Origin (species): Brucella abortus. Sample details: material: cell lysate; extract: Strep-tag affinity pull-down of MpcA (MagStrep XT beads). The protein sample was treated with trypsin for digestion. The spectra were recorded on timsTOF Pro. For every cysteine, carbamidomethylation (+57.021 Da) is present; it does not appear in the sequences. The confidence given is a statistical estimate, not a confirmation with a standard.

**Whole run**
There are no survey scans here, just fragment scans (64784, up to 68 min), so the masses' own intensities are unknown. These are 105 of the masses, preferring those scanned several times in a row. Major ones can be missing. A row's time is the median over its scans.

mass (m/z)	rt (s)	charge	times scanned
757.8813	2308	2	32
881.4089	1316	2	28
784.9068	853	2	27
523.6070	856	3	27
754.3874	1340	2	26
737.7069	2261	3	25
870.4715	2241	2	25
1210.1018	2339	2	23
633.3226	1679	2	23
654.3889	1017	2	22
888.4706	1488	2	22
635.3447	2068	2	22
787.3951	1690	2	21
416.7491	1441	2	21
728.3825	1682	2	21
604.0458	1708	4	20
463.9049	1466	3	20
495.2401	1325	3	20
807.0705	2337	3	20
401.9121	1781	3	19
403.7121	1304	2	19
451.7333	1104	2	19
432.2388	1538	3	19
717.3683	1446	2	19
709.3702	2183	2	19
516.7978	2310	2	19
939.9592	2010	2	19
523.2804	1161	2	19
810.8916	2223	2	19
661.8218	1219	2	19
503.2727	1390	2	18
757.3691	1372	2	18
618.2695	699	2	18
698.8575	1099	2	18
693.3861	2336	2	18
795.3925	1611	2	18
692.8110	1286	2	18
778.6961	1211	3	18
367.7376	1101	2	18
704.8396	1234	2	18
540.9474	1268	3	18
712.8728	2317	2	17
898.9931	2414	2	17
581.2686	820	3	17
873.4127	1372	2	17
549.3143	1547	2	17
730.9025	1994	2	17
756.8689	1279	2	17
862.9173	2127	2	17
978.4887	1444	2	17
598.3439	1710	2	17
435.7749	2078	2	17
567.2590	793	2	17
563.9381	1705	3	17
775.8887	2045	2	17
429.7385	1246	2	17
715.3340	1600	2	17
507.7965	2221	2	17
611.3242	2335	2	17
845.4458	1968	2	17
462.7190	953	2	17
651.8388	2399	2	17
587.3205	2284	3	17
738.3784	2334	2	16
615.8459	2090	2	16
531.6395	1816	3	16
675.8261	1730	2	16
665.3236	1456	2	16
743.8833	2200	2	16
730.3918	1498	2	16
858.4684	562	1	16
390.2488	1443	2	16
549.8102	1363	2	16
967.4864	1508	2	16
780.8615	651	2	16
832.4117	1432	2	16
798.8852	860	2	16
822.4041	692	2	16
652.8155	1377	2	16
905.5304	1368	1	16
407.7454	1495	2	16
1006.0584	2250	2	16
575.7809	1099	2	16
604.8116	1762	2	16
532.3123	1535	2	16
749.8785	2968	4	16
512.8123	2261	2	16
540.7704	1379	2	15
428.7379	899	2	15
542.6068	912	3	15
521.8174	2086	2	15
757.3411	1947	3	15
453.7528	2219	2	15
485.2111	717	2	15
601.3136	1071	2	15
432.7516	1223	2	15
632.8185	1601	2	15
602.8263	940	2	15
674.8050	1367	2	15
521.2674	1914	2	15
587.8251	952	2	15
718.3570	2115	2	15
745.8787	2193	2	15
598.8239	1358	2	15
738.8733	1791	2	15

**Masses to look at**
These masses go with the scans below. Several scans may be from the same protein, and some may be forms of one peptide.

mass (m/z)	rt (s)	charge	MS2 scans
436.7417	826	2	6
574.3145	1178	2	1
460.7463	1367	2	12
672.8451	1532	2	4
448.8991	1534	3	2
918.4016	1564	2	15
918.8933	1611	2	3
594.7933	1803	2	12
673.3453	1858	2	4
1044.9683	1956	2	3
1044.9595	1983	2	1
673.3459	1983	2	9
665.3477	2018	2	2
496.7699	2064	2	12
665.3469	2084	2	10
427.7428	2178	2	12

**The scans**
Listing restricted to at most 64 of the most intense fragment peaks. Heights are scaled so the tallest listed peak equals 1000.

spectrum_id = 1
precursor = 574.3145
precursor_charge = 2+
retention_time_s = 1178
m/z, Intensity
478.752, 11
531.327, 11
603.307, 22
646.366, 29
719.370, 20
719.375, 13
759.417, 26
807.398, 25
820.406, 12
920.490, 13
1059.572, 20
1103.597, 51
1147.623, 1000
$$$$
Likeliest peptide: ARLGFTPTER [0.90]
Source protein: Omp31-1, outer membrane protein, 31 kDa (omp31-1, F8WJS1)
Peak identities: 1147.62 (precursor+); 646.37 (b6+); 807.40 (y7+); 603.31 (y5+); 1059.57 (y9-NH3+); 920.49 (y8+); 478.75 (b9-NH3++)

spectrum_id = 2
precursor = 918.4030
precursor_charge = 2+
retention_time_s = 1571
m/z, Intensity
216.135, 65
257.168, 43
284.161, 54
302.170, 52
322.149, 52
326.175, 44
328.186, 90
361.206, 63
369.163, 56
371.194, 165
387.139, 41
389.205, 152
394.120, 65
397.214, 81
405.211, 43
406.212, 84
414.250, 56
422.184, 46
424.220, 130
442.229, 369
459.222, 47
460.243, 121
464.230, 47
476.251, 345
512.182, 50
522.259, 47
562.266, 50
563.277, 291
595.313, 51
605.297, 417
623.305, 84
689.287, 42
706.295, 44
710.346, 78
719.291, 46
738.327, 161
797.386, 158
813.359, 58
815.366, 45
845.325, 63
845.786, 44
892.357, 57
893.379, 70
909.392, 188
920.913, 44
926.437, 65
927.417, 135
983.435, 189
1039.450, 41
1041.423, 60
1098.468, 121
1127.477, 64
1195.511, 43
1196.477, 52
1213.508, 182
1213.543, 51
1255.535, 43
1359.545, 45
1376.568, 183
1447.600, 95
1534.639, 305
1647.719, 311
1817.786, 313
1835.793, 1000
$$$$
Likeliest peptide: TSLSAYDDGESFSAGNSK [0.99]
Source protein: Omp31-1, outer membrane protein, 31 kDa (omp31-1, F8WJS1)
Peak identities: 1835.79 (precursor+); 605.30 (b6-H2O+); 442.23 (b5-H2O+); 476.25 (y5+); 1647.72 (y16+); 1534.64 (y15+); 563.28 (y6+); 983.44 (y10+); 909.39 (precursor-H2O++); 1376.57 (y13+); 1213.51 (y12+); 371.19 (b4-H2O+); 738.33 (b7+); 797.39 (y8+); 389.21 (b4+); 1098.47 (y11+); 460.24 (b5+); 1447.60 (y14+); 623.31 (b6+); 710.35 (y7+); 216.14 (y2-H2O+); 926.44 (y9+); 892.36 (b9-H2O+); 284.16 (b3-H2O+); 302.17 (b3+); 1196.48 (y12-NH3+); 595.31 (a6+); 459.22 (y5-NH3+); 815.37 (y16-H2O++); 1359.55 (y13-NH3+); 405.21 (y4+); 1255.54 (b12-H2O+)

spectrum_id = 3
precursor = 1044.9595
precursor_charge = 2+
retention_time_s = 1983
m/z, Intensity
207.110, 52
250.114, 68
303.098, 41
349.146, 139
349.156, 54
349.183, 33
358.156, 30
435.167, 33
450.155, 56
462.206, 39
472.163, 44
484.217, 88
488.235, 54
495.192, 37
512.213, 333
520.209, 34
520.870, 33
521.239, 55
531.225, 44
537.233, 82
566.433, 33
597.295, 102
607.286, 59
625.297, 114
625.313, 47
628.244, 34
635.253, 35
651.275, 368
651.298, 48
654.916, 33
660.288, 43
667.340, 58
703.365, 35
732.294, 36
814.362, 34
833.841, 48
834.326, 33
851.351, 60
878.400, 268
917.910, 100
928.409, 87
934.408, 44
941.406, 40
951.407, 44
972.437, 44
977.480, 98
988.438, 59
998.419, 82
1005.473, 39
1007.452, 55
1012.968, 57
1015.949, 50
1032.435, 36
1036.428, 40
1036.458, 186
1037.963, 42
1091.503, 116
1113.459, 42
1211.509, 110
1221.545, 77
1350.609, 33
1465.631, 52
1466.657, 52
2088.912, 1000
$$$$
Likeliest peptide: SFNYIDEENVNINM[Oxidation]ENK [0.99]
Source protein: Omp31-1, outer membrane protein, 31 kDa (omp31-1, F8WJS1)
Peak identities: 2088.91 (precursor+); 651.28 (y5+); 512.21 (b4+); 878.40 (y7+); 1036.46 (precursor-NH3++); 349.15 (b3+); 1091.50 (y9+); 625.30 (b5+); 1211.51 (b10+); 977.48 (y8+); 484.22 (a4+); 998.42 (b8+); 537.23 (y4+); 851.35 (b7-H2O+); 607.29 (b5-H2O+); 207.11 (a2+); 495.19 (b4-NH3+); 520.21 (y4-NH3+)

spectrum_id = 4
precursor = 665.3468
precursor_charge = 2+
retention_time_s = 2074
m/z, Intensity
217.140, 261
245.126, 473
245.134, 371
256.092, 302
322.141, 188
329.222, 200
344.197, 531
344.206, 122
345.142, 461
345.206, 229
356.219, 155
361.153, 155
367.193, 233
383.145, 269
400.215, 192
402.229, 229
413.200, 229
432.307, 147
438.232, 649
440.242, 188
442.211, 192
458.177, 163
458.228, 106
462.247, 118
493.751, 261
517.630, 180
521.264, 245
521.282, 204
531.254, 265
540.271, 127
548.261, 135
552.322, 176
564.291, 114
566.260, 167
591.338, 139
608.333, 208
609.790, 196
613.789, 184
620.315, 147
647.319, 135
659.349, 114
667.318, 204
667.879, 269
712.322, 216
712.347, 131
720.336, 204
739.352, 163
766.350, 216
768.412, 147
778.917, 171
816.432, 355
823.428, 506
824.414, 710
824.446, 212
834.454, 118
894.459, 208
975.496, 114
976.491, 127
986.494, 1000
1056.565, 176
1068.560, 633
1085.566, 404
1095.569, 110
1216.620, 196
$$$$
Likeliest peptide: LMVYGTGGLAYGK [0.99]
Source protein: Omp31-1, outer membrane protein, 31 kDa (omp31-1, F8WJS1)
Peak identities: 986.49 (y10+); 438.23 (y4+); 344.20 (b3+); 823.43 (y9+); 1085.57 (y11+); 245.13 (b2+); 217.14 (a2+); 493.75 (y10++); 367.19 (y3+); 608.33 (y6+); 1216.62 (y12+); 322.14 (int. YGT); 647.32 (b6-H2O+); 564.29 (b5+)

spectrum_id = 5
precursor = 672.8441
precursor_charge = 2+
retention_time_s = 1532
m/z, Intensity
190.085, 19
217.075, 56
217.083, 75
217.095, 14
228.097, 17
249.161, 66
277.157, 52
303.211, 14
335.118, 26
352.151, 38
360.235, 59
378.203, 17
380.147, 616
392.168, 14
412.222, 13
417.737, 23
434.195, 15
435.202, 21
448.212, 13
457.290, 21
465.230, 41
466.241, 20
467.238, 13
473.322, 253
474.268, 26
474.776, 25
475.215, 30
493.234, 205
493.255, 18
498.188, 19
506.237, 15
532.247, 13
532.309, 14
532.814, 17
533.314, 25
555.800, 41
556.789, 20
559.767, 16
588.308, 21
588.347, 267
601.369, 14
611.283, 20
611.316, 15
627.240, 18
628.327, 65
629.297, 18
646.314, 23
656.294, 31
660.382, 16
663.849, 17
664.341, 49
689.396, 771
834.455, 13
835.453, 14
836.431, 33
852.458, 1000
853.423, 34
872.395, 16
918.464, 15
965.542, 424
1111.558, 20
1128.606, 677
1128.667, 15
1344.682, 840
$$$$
Likeliest peptide: SEYLYTDLGKR [0.99]
Source protein: Omp31-1, outer membrane protein, 31 kDa (omp31-1, F8WJS1)
Peak identities: 852.46 (y7+); 1344.68 (precursor+); 689.40 (y6+); 1128.61 (y9+); 380.15 (b3+); 965.54 (y8+); 588.35 (y5+); 473.32 (y4+); 493.23 (b4+); 217.08 (b2+); 249.16 (int. YL-CO); 360.24 (y3+); 277.16 (int. YL); 555.80 (y9-H2O++); 352.15 (a3+); 656.29 (b5+); 475.22 (b4-H2O+); 474.27 (y8-H2O++); 378.20 (int. LYT); 303.21 (y2+); 835.45 (y7-H2O+ isotope); 834.46 (y7-H2O+)

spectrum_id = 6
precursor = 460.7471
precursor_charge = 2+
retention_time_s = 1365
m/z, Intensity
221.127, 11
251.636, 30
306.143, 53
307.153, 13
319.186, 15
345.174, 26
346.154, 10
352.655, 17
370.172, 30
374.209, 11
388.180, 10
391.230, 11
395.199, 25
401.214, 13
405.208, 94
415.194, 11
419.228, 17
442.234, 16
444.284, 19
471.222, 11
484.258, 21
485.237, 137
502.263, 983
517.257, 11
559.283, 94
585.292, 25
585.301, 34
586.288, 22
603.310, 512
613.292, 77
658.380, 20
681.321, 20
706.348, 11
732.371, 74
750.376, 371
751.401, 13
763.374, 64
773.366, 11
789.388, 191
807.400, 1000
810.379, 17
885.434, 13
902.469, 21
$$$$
Against scan 1, the neutral mass is about 227.13 Da lighter. Recurring here: that scan's y5+ and y7+. Shifted by that mass: that scan's b6+ to 419.23 (b4+ here).
Likeliest peptide: LGFTPTER [0.99]
Source protein: Omp31-1, outer membrane protein, 31 kDa (omp31-1, F8WJS1)
Peak identities: 807.40 (y7+); 502.26 (y4+); 603.31 (y5+); 750.38 (y6+); 789.39 (y7-H2O+); 485.24 (y4-NH3+); 405.21 (y3+); 732.37 (y6-H2O+); 306.14 (int. GFT); 585.30 (y5-H2O+); 251.64 (y4++); 395.20 (y7-H2O++); 586.29 (y5-NH3+); 419.23 (b4+); 401.21 (b4-H2O+); 388.18 (y3-NH3+)

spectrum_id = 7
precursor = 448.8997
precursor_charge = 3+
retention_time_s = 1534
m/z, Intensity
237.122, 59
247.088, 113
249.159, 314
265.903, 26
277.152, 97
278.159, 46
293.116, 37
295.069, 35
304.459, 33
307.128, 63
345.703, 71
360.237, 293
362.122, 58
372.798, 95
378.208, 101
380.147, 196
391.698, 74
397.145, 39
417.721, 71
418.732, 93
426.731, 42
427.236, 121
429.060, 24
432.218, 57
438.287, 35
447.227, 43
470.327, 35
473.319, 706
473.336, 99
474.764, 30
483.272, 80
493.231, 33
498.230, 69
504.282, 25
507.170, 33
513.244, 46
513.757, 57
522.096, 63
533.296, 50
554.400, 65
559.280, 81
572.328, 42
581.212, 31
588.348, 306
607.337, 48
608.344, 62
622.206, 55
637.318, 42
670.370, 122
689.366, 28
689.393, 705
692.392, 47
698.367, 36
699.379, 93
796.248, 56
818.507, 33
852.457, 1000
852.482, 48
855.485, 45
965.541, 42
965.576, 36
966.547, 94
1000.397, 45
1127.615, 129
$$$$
The same neutral mass as scan 5, at another charge and at about the same time. The peaks in common include that scan's b3+, b4+, y3+, y4+, y5+, y6+, y7+ and y8+.
Likeliest peptide: SEYLYTDLGKR [0.99]
Source protein: Omp31-1, outer membrane protein, 31 kDa (omp31-1, F8WJS1)
Peak identities: 852.46 (y7+); 473.32 (y4+); 689.39 (y6+); 249.16 (int. YL-CO); 588.35 (y5+); 360.24 (y3+); 380.15 (b3+); 277.15 (int. YL); 483.27 (y8++); 417.72 (y7-H2O++); 426.73 (y7++); 965.54 (y8+); 493.23 (b4+); 474.76 (y8-NH3++)

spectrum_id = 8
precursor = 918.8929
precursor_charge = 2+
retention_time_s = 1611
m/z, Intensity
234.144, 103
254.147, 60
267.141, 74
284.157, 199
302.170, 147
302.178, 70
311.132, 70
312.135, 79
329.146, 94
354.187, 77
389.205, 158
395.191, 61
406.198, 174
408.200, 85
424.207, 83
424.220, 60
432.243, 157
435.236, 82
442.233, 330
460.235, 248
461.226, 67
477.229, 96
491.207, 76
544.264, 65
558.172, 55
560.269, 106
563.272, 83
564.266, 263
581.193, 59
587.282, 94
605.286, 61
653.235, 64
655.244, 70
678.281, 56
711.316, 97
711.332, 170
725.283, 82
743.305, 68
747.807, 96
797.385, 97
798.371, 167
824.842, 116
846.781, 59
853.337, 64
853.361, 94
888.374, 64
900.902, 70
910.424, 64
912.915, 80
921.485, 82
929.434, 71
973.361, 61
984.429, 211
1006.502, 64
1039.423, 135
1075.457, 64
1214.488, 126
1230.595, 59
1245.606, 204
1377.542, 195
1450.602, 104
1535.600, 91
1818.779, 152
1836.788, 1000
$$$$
Compared with scan 2, the neutral mass is about 0.98 Da heavier. Recurring here: scan 2's b3+, b4+ and b5+. Shifted by that mass: scan 2's y4+ to 406.20, y5+ to 477.23, y6+ to 564.27, y7+ to 711.33, y8+ to 798.37.
Likeliest peptide: TSLSAYDDGESFSAGN[Deamidated]SK [0.95]
Source protein: Omp31-1, outer membrane protein, 31 kDa (omp31-1, F8WJS1)
Peak identities: 1836.79 (precursor+); 442.23 (b5-H2O+); 564.27 (y6+); 460.24 (b5+); 984.43 (y10+); 284.16 (b3-H2O+); 1377.54 (y13+); 406.20 (y4+); 711.33 (y7+); 798.37 (y8+); 389.21 (b4+); 432.24 (a5+); 302.17 (b3+); 1039.42 (b10+); 1214.49 (y12+); 824.84 (y16++); 234.14 (y2+); 477.23 (y5+); 853.36 (b8+); 1535.60 (y15+); 605.29 (b6-H2O+)

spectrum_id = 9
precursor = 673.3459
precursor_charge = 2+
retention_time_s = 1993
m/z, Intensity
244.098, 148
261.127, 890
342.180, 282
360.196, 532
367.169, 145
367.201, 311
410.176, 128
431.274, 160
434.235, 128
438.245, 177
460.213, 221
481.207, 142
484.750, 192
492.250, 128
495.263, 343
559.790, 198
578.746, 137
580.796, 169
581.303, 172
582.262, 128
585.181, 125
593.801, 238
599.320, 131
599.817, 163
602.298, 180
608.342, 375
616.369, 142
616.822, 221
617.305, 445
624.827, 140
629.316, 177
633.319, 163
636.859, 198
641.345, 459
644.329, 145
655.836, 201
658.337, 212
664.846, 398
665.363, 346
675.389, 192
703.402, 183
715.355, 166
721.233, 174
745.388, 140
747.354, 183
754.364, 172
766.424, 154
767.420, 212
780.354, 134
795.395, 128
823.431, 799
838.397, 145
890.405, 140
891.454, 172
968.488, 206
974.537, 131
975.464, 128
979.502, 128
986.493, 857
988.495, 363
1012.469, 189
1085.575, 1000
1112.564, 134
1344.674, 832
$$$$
Against scan 4, this peptide measures about 16.00 Da heavier. The peaks in common include that scan's y3+, y6+, y9+, y10+ and y11+. Moved by the same mass: that scan's b2+ to 261.13, b3+ to 360.20.
Likeliest peptide: LM[Oxidation]VYGTGGLAYGK [0.99]
Source protein: Omp31-1, outer membrane protein, 31 kDa (omp31-1, F8WJS1)
Peak identities: 1085.58 (y11+); 261.13 (b2+); 986.49 (y10+); 823.43 (y9+); 360.20 (b3+); 641.35 (precursor-CH4SO++); 608.34 (y6+); 665.36 (y7+); 367.20 (y3+); 342.18 (b3-H2O+); 968.49 (y10-H2O+); 484.75 (y10-H2O++); 766.42 (y8+); 410.18 (int. M[Oxidation]VY); 979.50 (b10+)

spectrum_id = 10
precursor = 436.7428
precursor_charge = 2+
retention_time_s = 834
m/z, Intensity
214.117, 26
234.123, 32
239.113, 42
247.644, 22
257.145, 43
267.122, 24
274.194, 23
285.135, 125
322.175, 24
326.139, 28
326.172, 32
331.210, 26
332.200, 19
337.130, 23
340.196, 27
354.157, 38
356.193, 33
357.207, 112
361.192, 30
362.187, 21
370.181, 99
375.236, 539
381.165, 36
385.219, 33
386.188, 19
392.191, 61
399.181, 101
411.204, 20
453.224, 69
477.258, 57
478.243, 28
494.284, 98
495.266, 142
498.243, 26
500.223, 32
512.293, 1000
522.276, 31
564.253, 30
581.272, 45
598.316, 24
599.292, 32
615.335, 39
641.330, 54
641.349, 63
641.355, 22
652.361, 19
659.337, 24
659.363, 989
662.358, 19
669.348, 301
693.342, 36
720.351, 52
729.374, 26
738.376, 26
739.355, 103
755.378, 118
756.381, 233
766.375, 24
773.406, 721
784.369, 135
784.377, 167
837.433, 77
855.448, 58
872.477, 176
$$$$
Likeliest peptide: VNFHTVR [0.99]
Source protein: Omp31-1, outer membrane protein, 31 kDa (omp31-1, F8WJS1)
Peak identities: 512.29 (y4+); 659.36 (y5+); 773.41 (y6+); 375.24 (y3+); 756.38 (y6-NH3+); 872.48 (precursor+); 495.27 (y4-NH3+); 285.14 (int. FH); 494.28 (y4-H2O+); 641.35 (y5-H2O+); 239.11 (int. HT); 500.22 (int. NFHT); 599.29 (b5+); 361.19 (b3+); 498.24 (b4+); 214.12 (b2+); 247.64 (y4-H2O++)

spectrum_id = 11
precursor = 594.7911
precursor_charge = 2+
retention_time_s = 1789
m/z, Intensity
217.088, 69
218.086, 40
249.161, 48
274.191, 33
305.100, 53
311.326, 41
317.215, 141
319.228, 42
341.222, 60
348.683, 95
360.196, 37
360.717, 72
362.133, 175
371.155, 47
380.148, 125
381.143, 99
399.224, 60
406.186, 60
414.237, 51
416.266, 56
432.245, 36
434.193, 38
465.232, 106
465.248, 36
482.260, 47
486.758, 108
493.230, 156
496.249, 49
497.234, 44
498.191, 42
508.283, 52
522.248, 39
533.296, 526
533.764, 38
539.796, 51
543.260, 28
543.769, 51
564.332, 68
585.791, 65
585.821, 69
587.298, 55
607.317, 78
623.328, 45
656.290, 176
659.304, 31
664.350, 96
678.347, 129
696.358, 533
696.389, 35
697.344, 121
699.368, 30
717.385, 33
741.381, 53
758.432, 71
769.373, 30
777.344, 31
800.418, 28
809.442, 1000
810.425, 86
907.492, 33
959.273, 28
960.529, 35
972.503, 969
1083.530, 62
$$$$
Compared with scan 5, this peptide measures about 156.11 Da lighter. Recurring here: that scan's b3+, b4+ and b5+. Shifted by that mass: that scan's y4+ to 317.22 (y3+ here), y5+ to 432.25 (y4+ here), y6+ to 533.30 (y5+ here), y7+ to 696.36 (y6+ here), y8+ to 809.44 (y7+ here).
Likeliest peptide: SEYLYTDLGK [0.99]
Source protein: Omp31-1, outer membrane protein, 31 kDa (omp31-1, F8WJS1)
Peak identities: 809.44 (y7+); 972.50 (y8+); 696.36 (y6+); 533.30 (y5+); 656.29 (b5+); 362.13 (b3-H2O+); 493.23 (b4+); 317.22 (y3+); 678.35 (y6-H2O+); 380.15 (b3+); 486.76 (y8++); 465.23 (a4+); 348.68 (y6++); 585.79 (precursor-H2O++); 1083.53 (y9-H2O+); 414.24 (y4-H2O+); 432.25 (y4+)

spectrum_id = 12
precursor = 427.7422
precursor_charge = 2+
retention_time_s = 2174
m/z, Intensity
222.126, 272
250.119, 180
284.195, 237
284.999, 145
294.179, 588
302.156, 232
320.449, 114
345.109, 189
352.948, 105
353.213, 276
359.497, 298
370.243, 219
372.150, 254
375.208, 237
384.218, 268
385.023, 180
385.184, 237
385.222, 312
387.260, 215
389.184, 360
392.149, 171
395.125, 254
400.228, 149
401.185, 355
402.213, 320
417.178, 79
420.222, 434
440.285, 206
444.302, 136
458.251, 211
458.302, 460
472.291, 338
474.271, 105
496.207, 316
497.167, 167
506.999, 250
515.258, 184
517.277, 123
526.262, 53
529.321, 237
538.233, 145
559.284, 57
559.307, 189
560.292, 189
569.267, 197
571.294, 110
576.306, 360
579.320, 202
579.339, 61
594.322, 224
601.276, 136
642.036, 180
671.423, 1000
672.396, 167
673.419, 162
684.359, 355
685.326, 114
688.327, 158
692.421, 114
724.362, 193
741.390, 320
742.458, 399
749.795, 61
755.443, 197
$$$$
Likeliest peptide: LGLNYKF [0.90]
Source protein: Omp31-1, outer membrane protein, 31 kDa (omp31-1, F8WJS1)
Peak identities: 294.18 (y2+); 684.36 (y5+); 741.39 (y6+); 284.20 (b3+); 724.36 (y6-NH3+)

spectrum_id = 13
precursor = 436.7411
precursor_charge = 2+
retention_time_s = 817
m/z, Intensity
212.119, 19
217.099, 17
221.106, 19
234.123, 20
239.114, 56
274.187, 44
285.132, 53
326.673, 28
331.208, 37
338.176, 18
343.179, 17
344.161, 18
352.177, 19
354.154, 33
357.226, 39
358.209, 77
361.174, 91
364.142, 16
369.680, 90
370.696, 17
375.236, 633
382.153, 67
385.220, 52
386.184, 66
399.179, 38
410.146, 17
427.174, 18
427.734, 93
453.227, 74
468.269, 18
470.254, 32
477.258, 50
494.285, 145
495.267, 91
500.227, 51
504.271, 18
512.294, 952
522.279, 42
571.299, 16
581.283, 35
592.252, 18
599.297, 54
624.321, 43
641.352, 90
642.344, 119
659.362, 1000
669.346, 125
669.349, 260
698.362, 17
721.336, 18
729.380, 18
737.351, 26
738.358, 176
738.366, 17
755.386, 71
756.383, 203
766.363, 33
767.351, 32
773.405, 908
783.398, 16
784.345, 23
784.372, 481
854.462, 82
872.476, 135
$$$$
Same precursor as scan 10 and at about the same time. Recurring here: scan 10's b5+, y3+, y4+, y5+ and y6+.
Likeliest peptide: VNFHTVR [0.99]
Source protein: Omp31-1, outer membrane protein, 31 kDa (omp31-1, F8WJS1)
Peak identities: 659.36 (y5+); 512.29 (y4+); 773.41 (y6+); 375.24 (y3+); 756.38 (y6-NH3+); 494.29 (y4-H2O+); 872.48 (precursor+); 427.73 (precursor-H2O++); 495.27 (y4-NH3+); 641.35 (y5-H2O+); 358.21 (y3-NH3+); 386.18 (int. FHT); 239.11 (int. HT); 599.30 (b5+); 500.23 (int. NFHT); 274.19 (y2+); 357.23 (y3-H2O+); 399.18 (int. NFH); 581.28 (b5-H2O+); 344.16 (b3-NH3+); 698.36 (b6+); 343.18 (b3-H2O+); 571.30 (a5+)

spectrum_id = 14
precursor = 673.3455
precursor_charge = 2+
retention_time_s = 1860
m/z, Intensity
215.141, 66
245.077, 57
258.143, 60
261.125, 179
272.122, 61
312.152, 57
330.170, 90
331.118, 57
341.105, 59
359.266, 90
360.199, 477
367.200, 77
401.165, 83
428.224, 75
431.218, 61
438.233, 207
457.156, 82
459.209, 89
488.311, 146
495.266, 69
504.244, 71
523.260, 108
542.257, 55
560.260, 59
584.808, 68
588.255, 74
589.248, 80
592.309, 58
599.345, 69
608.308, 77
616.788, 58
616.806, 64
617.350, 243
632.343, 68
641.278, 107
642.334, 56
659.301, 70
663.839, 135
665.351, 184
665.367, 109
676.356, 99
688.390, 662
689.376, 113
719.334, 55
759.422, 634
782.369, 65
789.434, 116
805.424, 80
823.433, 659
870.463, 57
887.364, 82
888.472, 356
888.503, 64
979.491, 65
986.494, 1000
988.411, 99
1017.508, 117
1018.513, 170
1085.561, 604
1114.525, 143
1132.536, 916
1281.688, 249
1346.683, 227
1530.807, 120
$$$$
The same precursor as scan 9, but 2 min earlier. The peaks in common include scan 9's b2+, b3+, b10+, y3+, y7+, y9+, y10+ and y11+.
Likeliest peptide: LM[Oxidation]VYGTGGLAYGK [0.99]
Source protein: Omp31-1, outer membrane protein, 31 kDa (omp31-1, F8WJS1)
Peak identities: 986.49 (y10+); 823.43 (y9+); 1085.56 (y11+); 360.20 (b3+); 438.23 (y4+); 261.13 (b2+); 665.37 (y7+); 523.26 (b4+); 805.42 (y9-H2O+); 367.20 (y3+); 495.27 (a4+); 584.81 (y12-CH4SO++); 979.49 (b10+); 616.81 (y12++)
Another precursor seems to contribute: TLDEEAAEEIVK (2+, m/z 673.84): 215.14 (b2+); 330.17 (b3+); 359.27 (y3+); 459.21 (b4+); 488.31 (y4+); 588.26 (b5+); 617.35 (y5+); 688.39 (y6+); 759.42 (y7+); 888.47 (y8+); 988.41 (b9+); 1017.51 (y9+); 1132.54 (y10+)

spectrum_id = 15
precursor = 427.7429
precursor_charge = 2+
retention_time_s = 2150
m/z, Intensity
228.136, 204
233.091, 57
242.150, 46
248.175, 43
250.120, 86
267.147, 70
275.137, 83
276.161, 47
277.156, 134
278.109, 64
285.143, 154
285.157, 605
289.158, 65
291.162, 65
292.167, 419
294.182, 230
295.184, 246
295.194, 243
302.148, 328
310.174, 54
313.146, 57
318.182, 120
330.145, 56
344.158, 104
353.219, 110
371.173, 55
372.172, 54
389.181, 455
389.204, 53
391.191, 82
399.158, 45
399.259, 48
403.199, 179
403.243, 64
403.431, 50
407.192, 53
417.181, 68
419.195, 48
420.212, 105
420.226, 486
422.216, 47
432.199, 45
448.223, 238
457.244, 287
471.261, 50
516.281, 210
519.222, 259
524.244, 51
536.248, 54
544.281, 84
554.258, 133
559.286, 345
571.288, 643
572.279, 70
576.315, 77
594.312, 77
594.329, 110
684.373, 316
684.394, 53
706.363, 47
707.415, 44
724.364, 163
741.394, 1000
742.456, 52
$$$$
The same precursor as scan 12 and at about the same time. Shared peaks include scan 12's y2+, y5+ and y6+.
Likeliest peptide: LGLNYKF [0.99]
Source protein: Omp31-1, outer membrane protein, 31 kDa (omp31-1, F8WJS1)
Peak identities: 741.39 (y6+); 571.29 (y4+); 285.16 (int. GLN); 684.37 (y5+); 457.24 (y3+); 294.18 (y2+); 724.36 (y6-NH3+); 277.16 (y2-NH3+); 554.26 (y4-NH3+); 544.28 (b5-NH3+)

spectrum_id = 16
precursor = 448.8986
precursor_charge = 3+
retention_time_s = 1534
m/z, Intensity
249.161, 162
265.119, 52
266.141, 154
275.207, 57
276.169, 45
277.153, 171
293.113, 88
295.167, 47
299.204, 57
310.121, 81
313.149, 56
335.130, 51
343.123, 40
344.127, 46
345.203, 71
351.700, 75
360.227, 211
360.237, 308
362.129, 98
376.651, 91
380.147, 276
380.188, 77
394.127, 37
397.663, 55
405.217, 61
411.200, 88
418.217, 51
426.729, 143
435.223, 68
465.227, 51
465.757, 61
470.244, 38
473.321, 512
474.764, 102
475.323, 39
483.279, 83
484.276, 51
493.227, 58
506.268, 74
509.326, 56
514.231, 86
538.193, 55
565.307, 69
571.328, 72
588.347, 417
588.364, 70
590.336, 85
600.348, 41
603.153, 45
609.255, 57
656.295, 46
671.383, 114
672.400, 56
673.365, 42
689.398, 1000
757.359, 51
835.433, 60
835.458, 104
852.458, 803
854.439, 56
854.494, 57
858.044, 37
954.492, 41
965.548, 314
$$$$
The same neutral mass as scan 5, in a different charge state and at about the same time. Shared peaks include scan 5's b4+, b5+, y3+, y4+, y5+, y6+, y7+ and y8+.
Likeliest peptide: SEYLYTDLGKR [0.99]
Source protein: Omp31-1, outer membrane protein, 31 kDa (omp31-1, F8WJS1)
Peak identities: 689.40 (y6+); 852.46 (y7+); 473.32 (y4+); 588.35 (y5+); 965.55 (y8+); 360.24 (y3+); 380.15 (b3+); 277.15 (int. YL); 249.16 (int. YL-CO); 426.73 (y7++); 671.38 (y6-H2O+); 474.76 (y8-NH3++); 293.11 (int. EY); 483.28 (y8++); 571.33 (y5-NH3+); 345.20 (y6++); 835.43 (y7-NH3+); 493.23 (b4+); 265.12 (int. YT); 418.22 (y7-NH3++); 656.30 (b5+)

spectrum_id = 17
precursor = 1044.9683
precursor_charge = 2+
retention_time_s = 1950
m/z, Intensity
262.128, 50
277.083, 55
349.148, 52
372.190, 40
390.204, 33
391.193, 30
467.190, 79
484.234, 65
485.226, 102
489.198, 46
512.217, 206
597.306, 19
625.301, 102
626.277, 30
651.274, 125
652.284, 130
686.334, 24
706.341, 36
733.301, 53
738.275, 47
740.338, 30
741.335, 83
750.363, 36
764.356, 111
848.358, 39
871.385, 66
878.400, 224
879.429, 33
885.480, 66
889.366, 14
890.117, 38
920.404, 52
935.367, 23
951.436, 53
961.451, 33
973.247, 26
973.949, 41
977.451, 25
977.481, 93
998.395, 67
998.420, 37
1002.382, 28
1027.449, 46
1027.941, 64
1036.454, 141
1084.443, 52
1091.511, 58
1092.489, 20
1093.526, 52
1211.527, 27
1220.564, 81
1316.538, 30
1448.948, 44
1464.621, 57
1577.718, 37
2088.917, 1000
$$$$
Same precursor as scan 3. The peaks in common include that scan's b4+, b5+, b8+, b10+, y5+, y7+, y8+ and y9+.
Likeliest peptide: SFNYIDEENVNINM[Oxidation]ENK [0.99]
Source protein: Omp31-1, outer membrane protein, 31 kDa (omp31-1, F8WJS1)
Peak identities: 2088.92 (precursor+); 878.40 (y7+); 512.22 (b4+); 1036.45 (precursor-NH3++); 651.27 (y5+); 764.36 (y6+); 625.30 (b5+); 977.48 (y8+); 1220.56 (y10+); 1091.51 (y9+); 1464.62 (y12+); 349.15 (b3+); 372.19 (y3-H2O+); 998.42 (b8+); 1577.72 (y13+); 390.20 (y3+); 740.34 (b6+); 1211.53 (b10+); 597.31 (a5+)

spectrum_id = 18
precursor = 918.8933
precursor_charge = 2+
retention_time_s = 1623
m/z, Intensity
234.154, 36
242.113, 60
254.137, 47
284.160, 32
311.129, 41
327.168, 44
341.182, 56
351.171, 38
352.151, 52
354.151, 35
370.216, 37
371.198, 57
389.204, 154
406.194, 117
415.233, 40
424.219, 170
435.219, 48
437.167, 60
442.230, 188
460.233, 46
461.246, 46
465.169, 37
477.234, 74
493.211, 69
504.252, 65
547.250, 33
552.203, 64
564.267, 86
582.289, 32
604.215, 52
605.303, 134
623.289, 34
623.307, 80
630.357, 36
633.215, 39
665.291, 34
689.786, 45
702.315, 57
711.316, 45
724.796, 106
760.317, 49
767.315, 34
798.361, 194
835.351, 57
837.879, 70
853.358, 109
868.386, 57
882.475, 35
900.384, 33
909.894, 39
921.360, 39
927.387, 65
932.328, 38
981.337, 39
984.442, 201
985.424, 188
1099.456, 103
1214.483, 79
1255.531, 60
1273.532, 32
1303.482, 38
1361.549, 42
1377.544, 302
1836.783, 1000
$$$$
Same precursor as scan 8 and at about the same time. Shared peaks include scan 8's b8+, y4+, y5+, y6+, y8+, y10+, y12+ and y13+.
Likeliest peptide: TSLSAYDDGESFSAGN[Deamidated]SK [0.85]
Source protein: Omp31-1, outer membrane protein, 31 kDa (omp31-1, F8WJS1)
Peak identities: 1836.78 (precursor+); 1377.54 (y13+); 984.44 (y10+); 798.36 (y8+); 442.23 (b5-H2O+); 389.20 (b4+); 605.30 (b6-H2O+); 406.19 (y4+); 853.36 (b8+); 724.80 (y14++); 1099.46 (y11+); 564.27 (y6+); 623.31 (b6+); 1214.48 (y12+); 477.23 (y5+); 1255.53 (b12-H2O+); 437.17 (int. SAYD); 371.20 (b4-H2O+); 835.35 (b8-H2O+); 460.23 (b5+); 909.89 (precursor-H2O++); 284.16 (b3-H2O+); 1273.53 (b12+)

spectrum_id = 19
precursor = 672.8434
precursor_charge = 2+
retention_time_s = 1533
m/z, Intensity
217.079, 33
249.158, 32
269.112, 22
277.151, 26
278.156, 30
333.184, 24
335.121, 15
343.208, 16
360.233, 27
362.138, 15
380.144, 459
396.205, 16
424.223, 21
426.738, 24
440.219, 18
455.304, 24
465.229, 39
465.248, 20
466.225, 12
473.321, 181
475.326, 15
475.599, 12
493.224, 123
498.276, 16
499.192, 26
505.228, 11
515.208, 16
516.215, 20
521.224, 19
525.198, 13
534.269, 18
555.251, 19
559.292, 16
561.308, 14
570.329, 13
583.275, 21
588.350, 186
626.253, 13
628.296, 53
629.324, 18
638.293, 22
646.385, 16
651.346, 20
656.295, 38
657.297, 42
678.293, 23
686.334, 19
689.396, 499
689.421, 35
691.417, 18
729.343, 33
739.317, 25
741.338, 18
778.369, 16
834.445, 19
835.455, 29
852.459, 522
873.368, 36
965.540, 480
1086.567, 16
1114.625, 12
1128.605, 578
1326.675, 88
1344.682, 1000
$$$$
Same precursor as scan 5 and at about the same time. The peaks in common include scan 5's b5+, y3+, y4+, y5+, y6+, y7+, y8+ and y9+.
Likeliest peptide: SEYLYTDLGKR [0.99]
Source protein: Omp31-1, outer membrane protein, 31 kDa (omp31-1, F8WJS1)
Peak identities: 1344.68 (precursor+); 1128.61 (y9+); 852.46 (y7+); 689.40 (y6+); 965.54 (y8+); 380.14 (b3+); 588.35 (y5+); 473.32 (y4+); 493.22 (b4+); 628.30 (a5+); 656.30 (b5+); 217.08 (b2+); 360.23 (y3+); 739.32 (b6-H2O+); 426.74 (y7++); 638.29 (b5-H2O+); 834.45 (y7-H2O+); 440.22 (int. YLY); 629.32 (y10++); 343.21 (y3-NH3+); 362.14 (b3-H2O+); 570.33 (y5-H2O+)

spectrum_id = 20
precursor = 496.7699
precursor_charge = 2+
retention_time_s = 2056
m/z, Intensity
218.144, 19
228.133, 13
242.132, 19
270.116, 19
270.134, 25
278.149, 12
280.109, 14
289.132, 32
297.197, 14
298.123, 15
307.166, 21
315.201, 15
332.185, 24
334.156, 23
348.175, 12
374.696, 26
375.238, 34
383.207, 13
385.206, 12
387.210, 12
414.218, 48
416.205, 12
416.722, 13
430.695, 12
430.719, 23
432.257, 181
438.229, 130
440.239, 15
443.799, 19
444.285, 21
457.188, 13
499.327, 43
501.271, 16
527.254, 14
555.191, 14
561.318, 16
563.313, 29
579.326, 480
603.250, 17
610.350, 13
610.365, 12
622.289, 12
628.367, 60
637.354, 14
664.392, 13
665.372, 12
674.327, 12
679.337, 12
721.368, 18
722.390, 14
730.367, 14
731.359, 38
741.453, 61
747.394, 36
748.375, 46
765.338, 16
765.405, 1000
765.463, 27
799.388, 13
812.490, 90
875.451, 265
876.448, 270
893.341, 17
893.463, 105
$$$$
Likeliest peptide: VQWFGTVR [0.99]
Source protein: Omp31-1, outer membrane protein, 31 kDa (omp31-1, F8WJS1)
Peak identities: 765.41 (y6+); 579.33 (y5+); 876.45 (y7-NH3+); 875.45 (y7-H2O+); 432.26 (y4+); 438.23 (y7-H2O++); 893.46 (y7+); 414.22 (b3+); 748.38 (y6-NH3+); 747.39 (y6-H2O+); 375.24 (y3+); 374.70 (y6-NH3++); 334.16 (int. WF); 561.32 (y5-H2O+); 228.13 (b2+); 383.21 (y6++)

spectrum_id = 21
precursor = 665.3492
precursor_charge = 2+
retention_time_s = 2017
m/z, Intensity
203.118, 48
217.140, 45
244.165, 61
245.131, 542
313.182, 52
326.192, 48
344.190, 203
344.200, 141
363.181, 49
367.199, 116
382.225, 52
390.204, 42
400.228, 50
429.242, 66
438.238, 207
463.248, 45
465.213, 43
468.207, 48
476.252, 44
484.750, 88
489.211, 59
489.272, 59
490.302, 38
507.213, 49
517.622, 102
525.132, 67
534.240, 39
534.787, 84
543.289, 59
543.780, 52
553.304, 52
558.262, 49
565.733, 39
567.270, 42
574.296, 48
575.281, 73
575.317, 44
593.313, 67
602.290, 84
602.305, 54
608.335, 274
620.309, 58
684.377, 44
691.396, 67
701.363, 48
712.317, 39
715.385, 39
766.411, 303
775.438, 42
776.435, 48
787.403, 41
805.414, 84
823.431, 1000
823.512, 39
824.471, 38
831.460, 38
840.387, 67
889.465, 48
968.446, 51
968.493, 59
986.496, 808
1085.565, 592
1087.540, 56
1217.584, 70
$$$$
Same precursor as scan 4. Recurring here: scan 4's b2+, b3+, y3+, y4+, y6+, y9+, y10+ and y11+.
Likeliest peptide: LMVYGTGGLAYGK [0.99]
Source protein: Omp31-1, outer membrane protein, 31 kDa (omp31-1, F8WJS1)
Peak identities: 823.43 (y9+); 986.50 (y10+); 1085.57 (y11+); 245.13 (b2+); 766.41 (y8+); 608.34 (y6+); 438.24 (y4+); 344.20 (b3+); 367.20 (y3+); 484.75 (y10-H2O++); 805.41 (y9-H2O+); 543.29 (y11++); 968.49 (y10-H2O+); 326.19 (b3-H2O+); 217.14 (a2+)

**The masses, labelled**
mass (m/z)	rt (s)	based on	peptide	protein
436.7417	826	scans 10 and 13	VNFHTVR	omp31-1
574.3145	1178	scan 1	ARLGFTPTER	omp31-1
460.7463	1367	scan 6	LGFTPTER	omp31-1
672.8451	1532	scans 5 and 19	SEYLYTDLGKR	omp31-1
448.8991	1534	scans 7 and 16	SEYLYTDLGKR	omp31-1
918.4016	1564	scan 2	TSLSAYDDGESFSAGNSK	omp31-1
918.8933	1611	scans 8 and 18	TSLSAYDDGESFSAGN[Deamidated]SK	omp31-1
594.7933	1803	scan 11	SEYLYTDLGK	omp31-1
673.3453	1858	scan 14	LM[Oxidation]VYGTGGLAYGK	omp31-1
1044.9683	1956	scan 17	SFNYIDEENVNINM[Oxidation]ENK	omp31-1
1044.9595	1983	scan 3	SFNYIDEENVNINM[Oxidation]ENK	omp31-1
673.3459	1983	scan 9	LM[Oxidation]VYGTGGLAYGK	omp31-1
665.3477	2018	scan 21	LMVYGTGGLAYGK	omp31-1
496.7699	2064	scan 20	VQWFGTVR	omp31-1
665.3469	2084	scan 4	LMVYGTGGLAYGK	omp31-1
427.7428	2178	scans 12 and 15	LGLNYKF	omp31-1

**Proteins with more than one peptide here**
- Scans 1, 2, 3, 4, 5, 6, 7, 8, 9, 10, 11, 12, 13, 14, 15, 16, 17, 18, 19, 20 and 21: 10 peptides of Omp31-1, outer membrane protein, 31 kDa (omp31-1, F8WJS1). These scans cover residues 147-177, 180-197 and 220-261 of its 261 residues.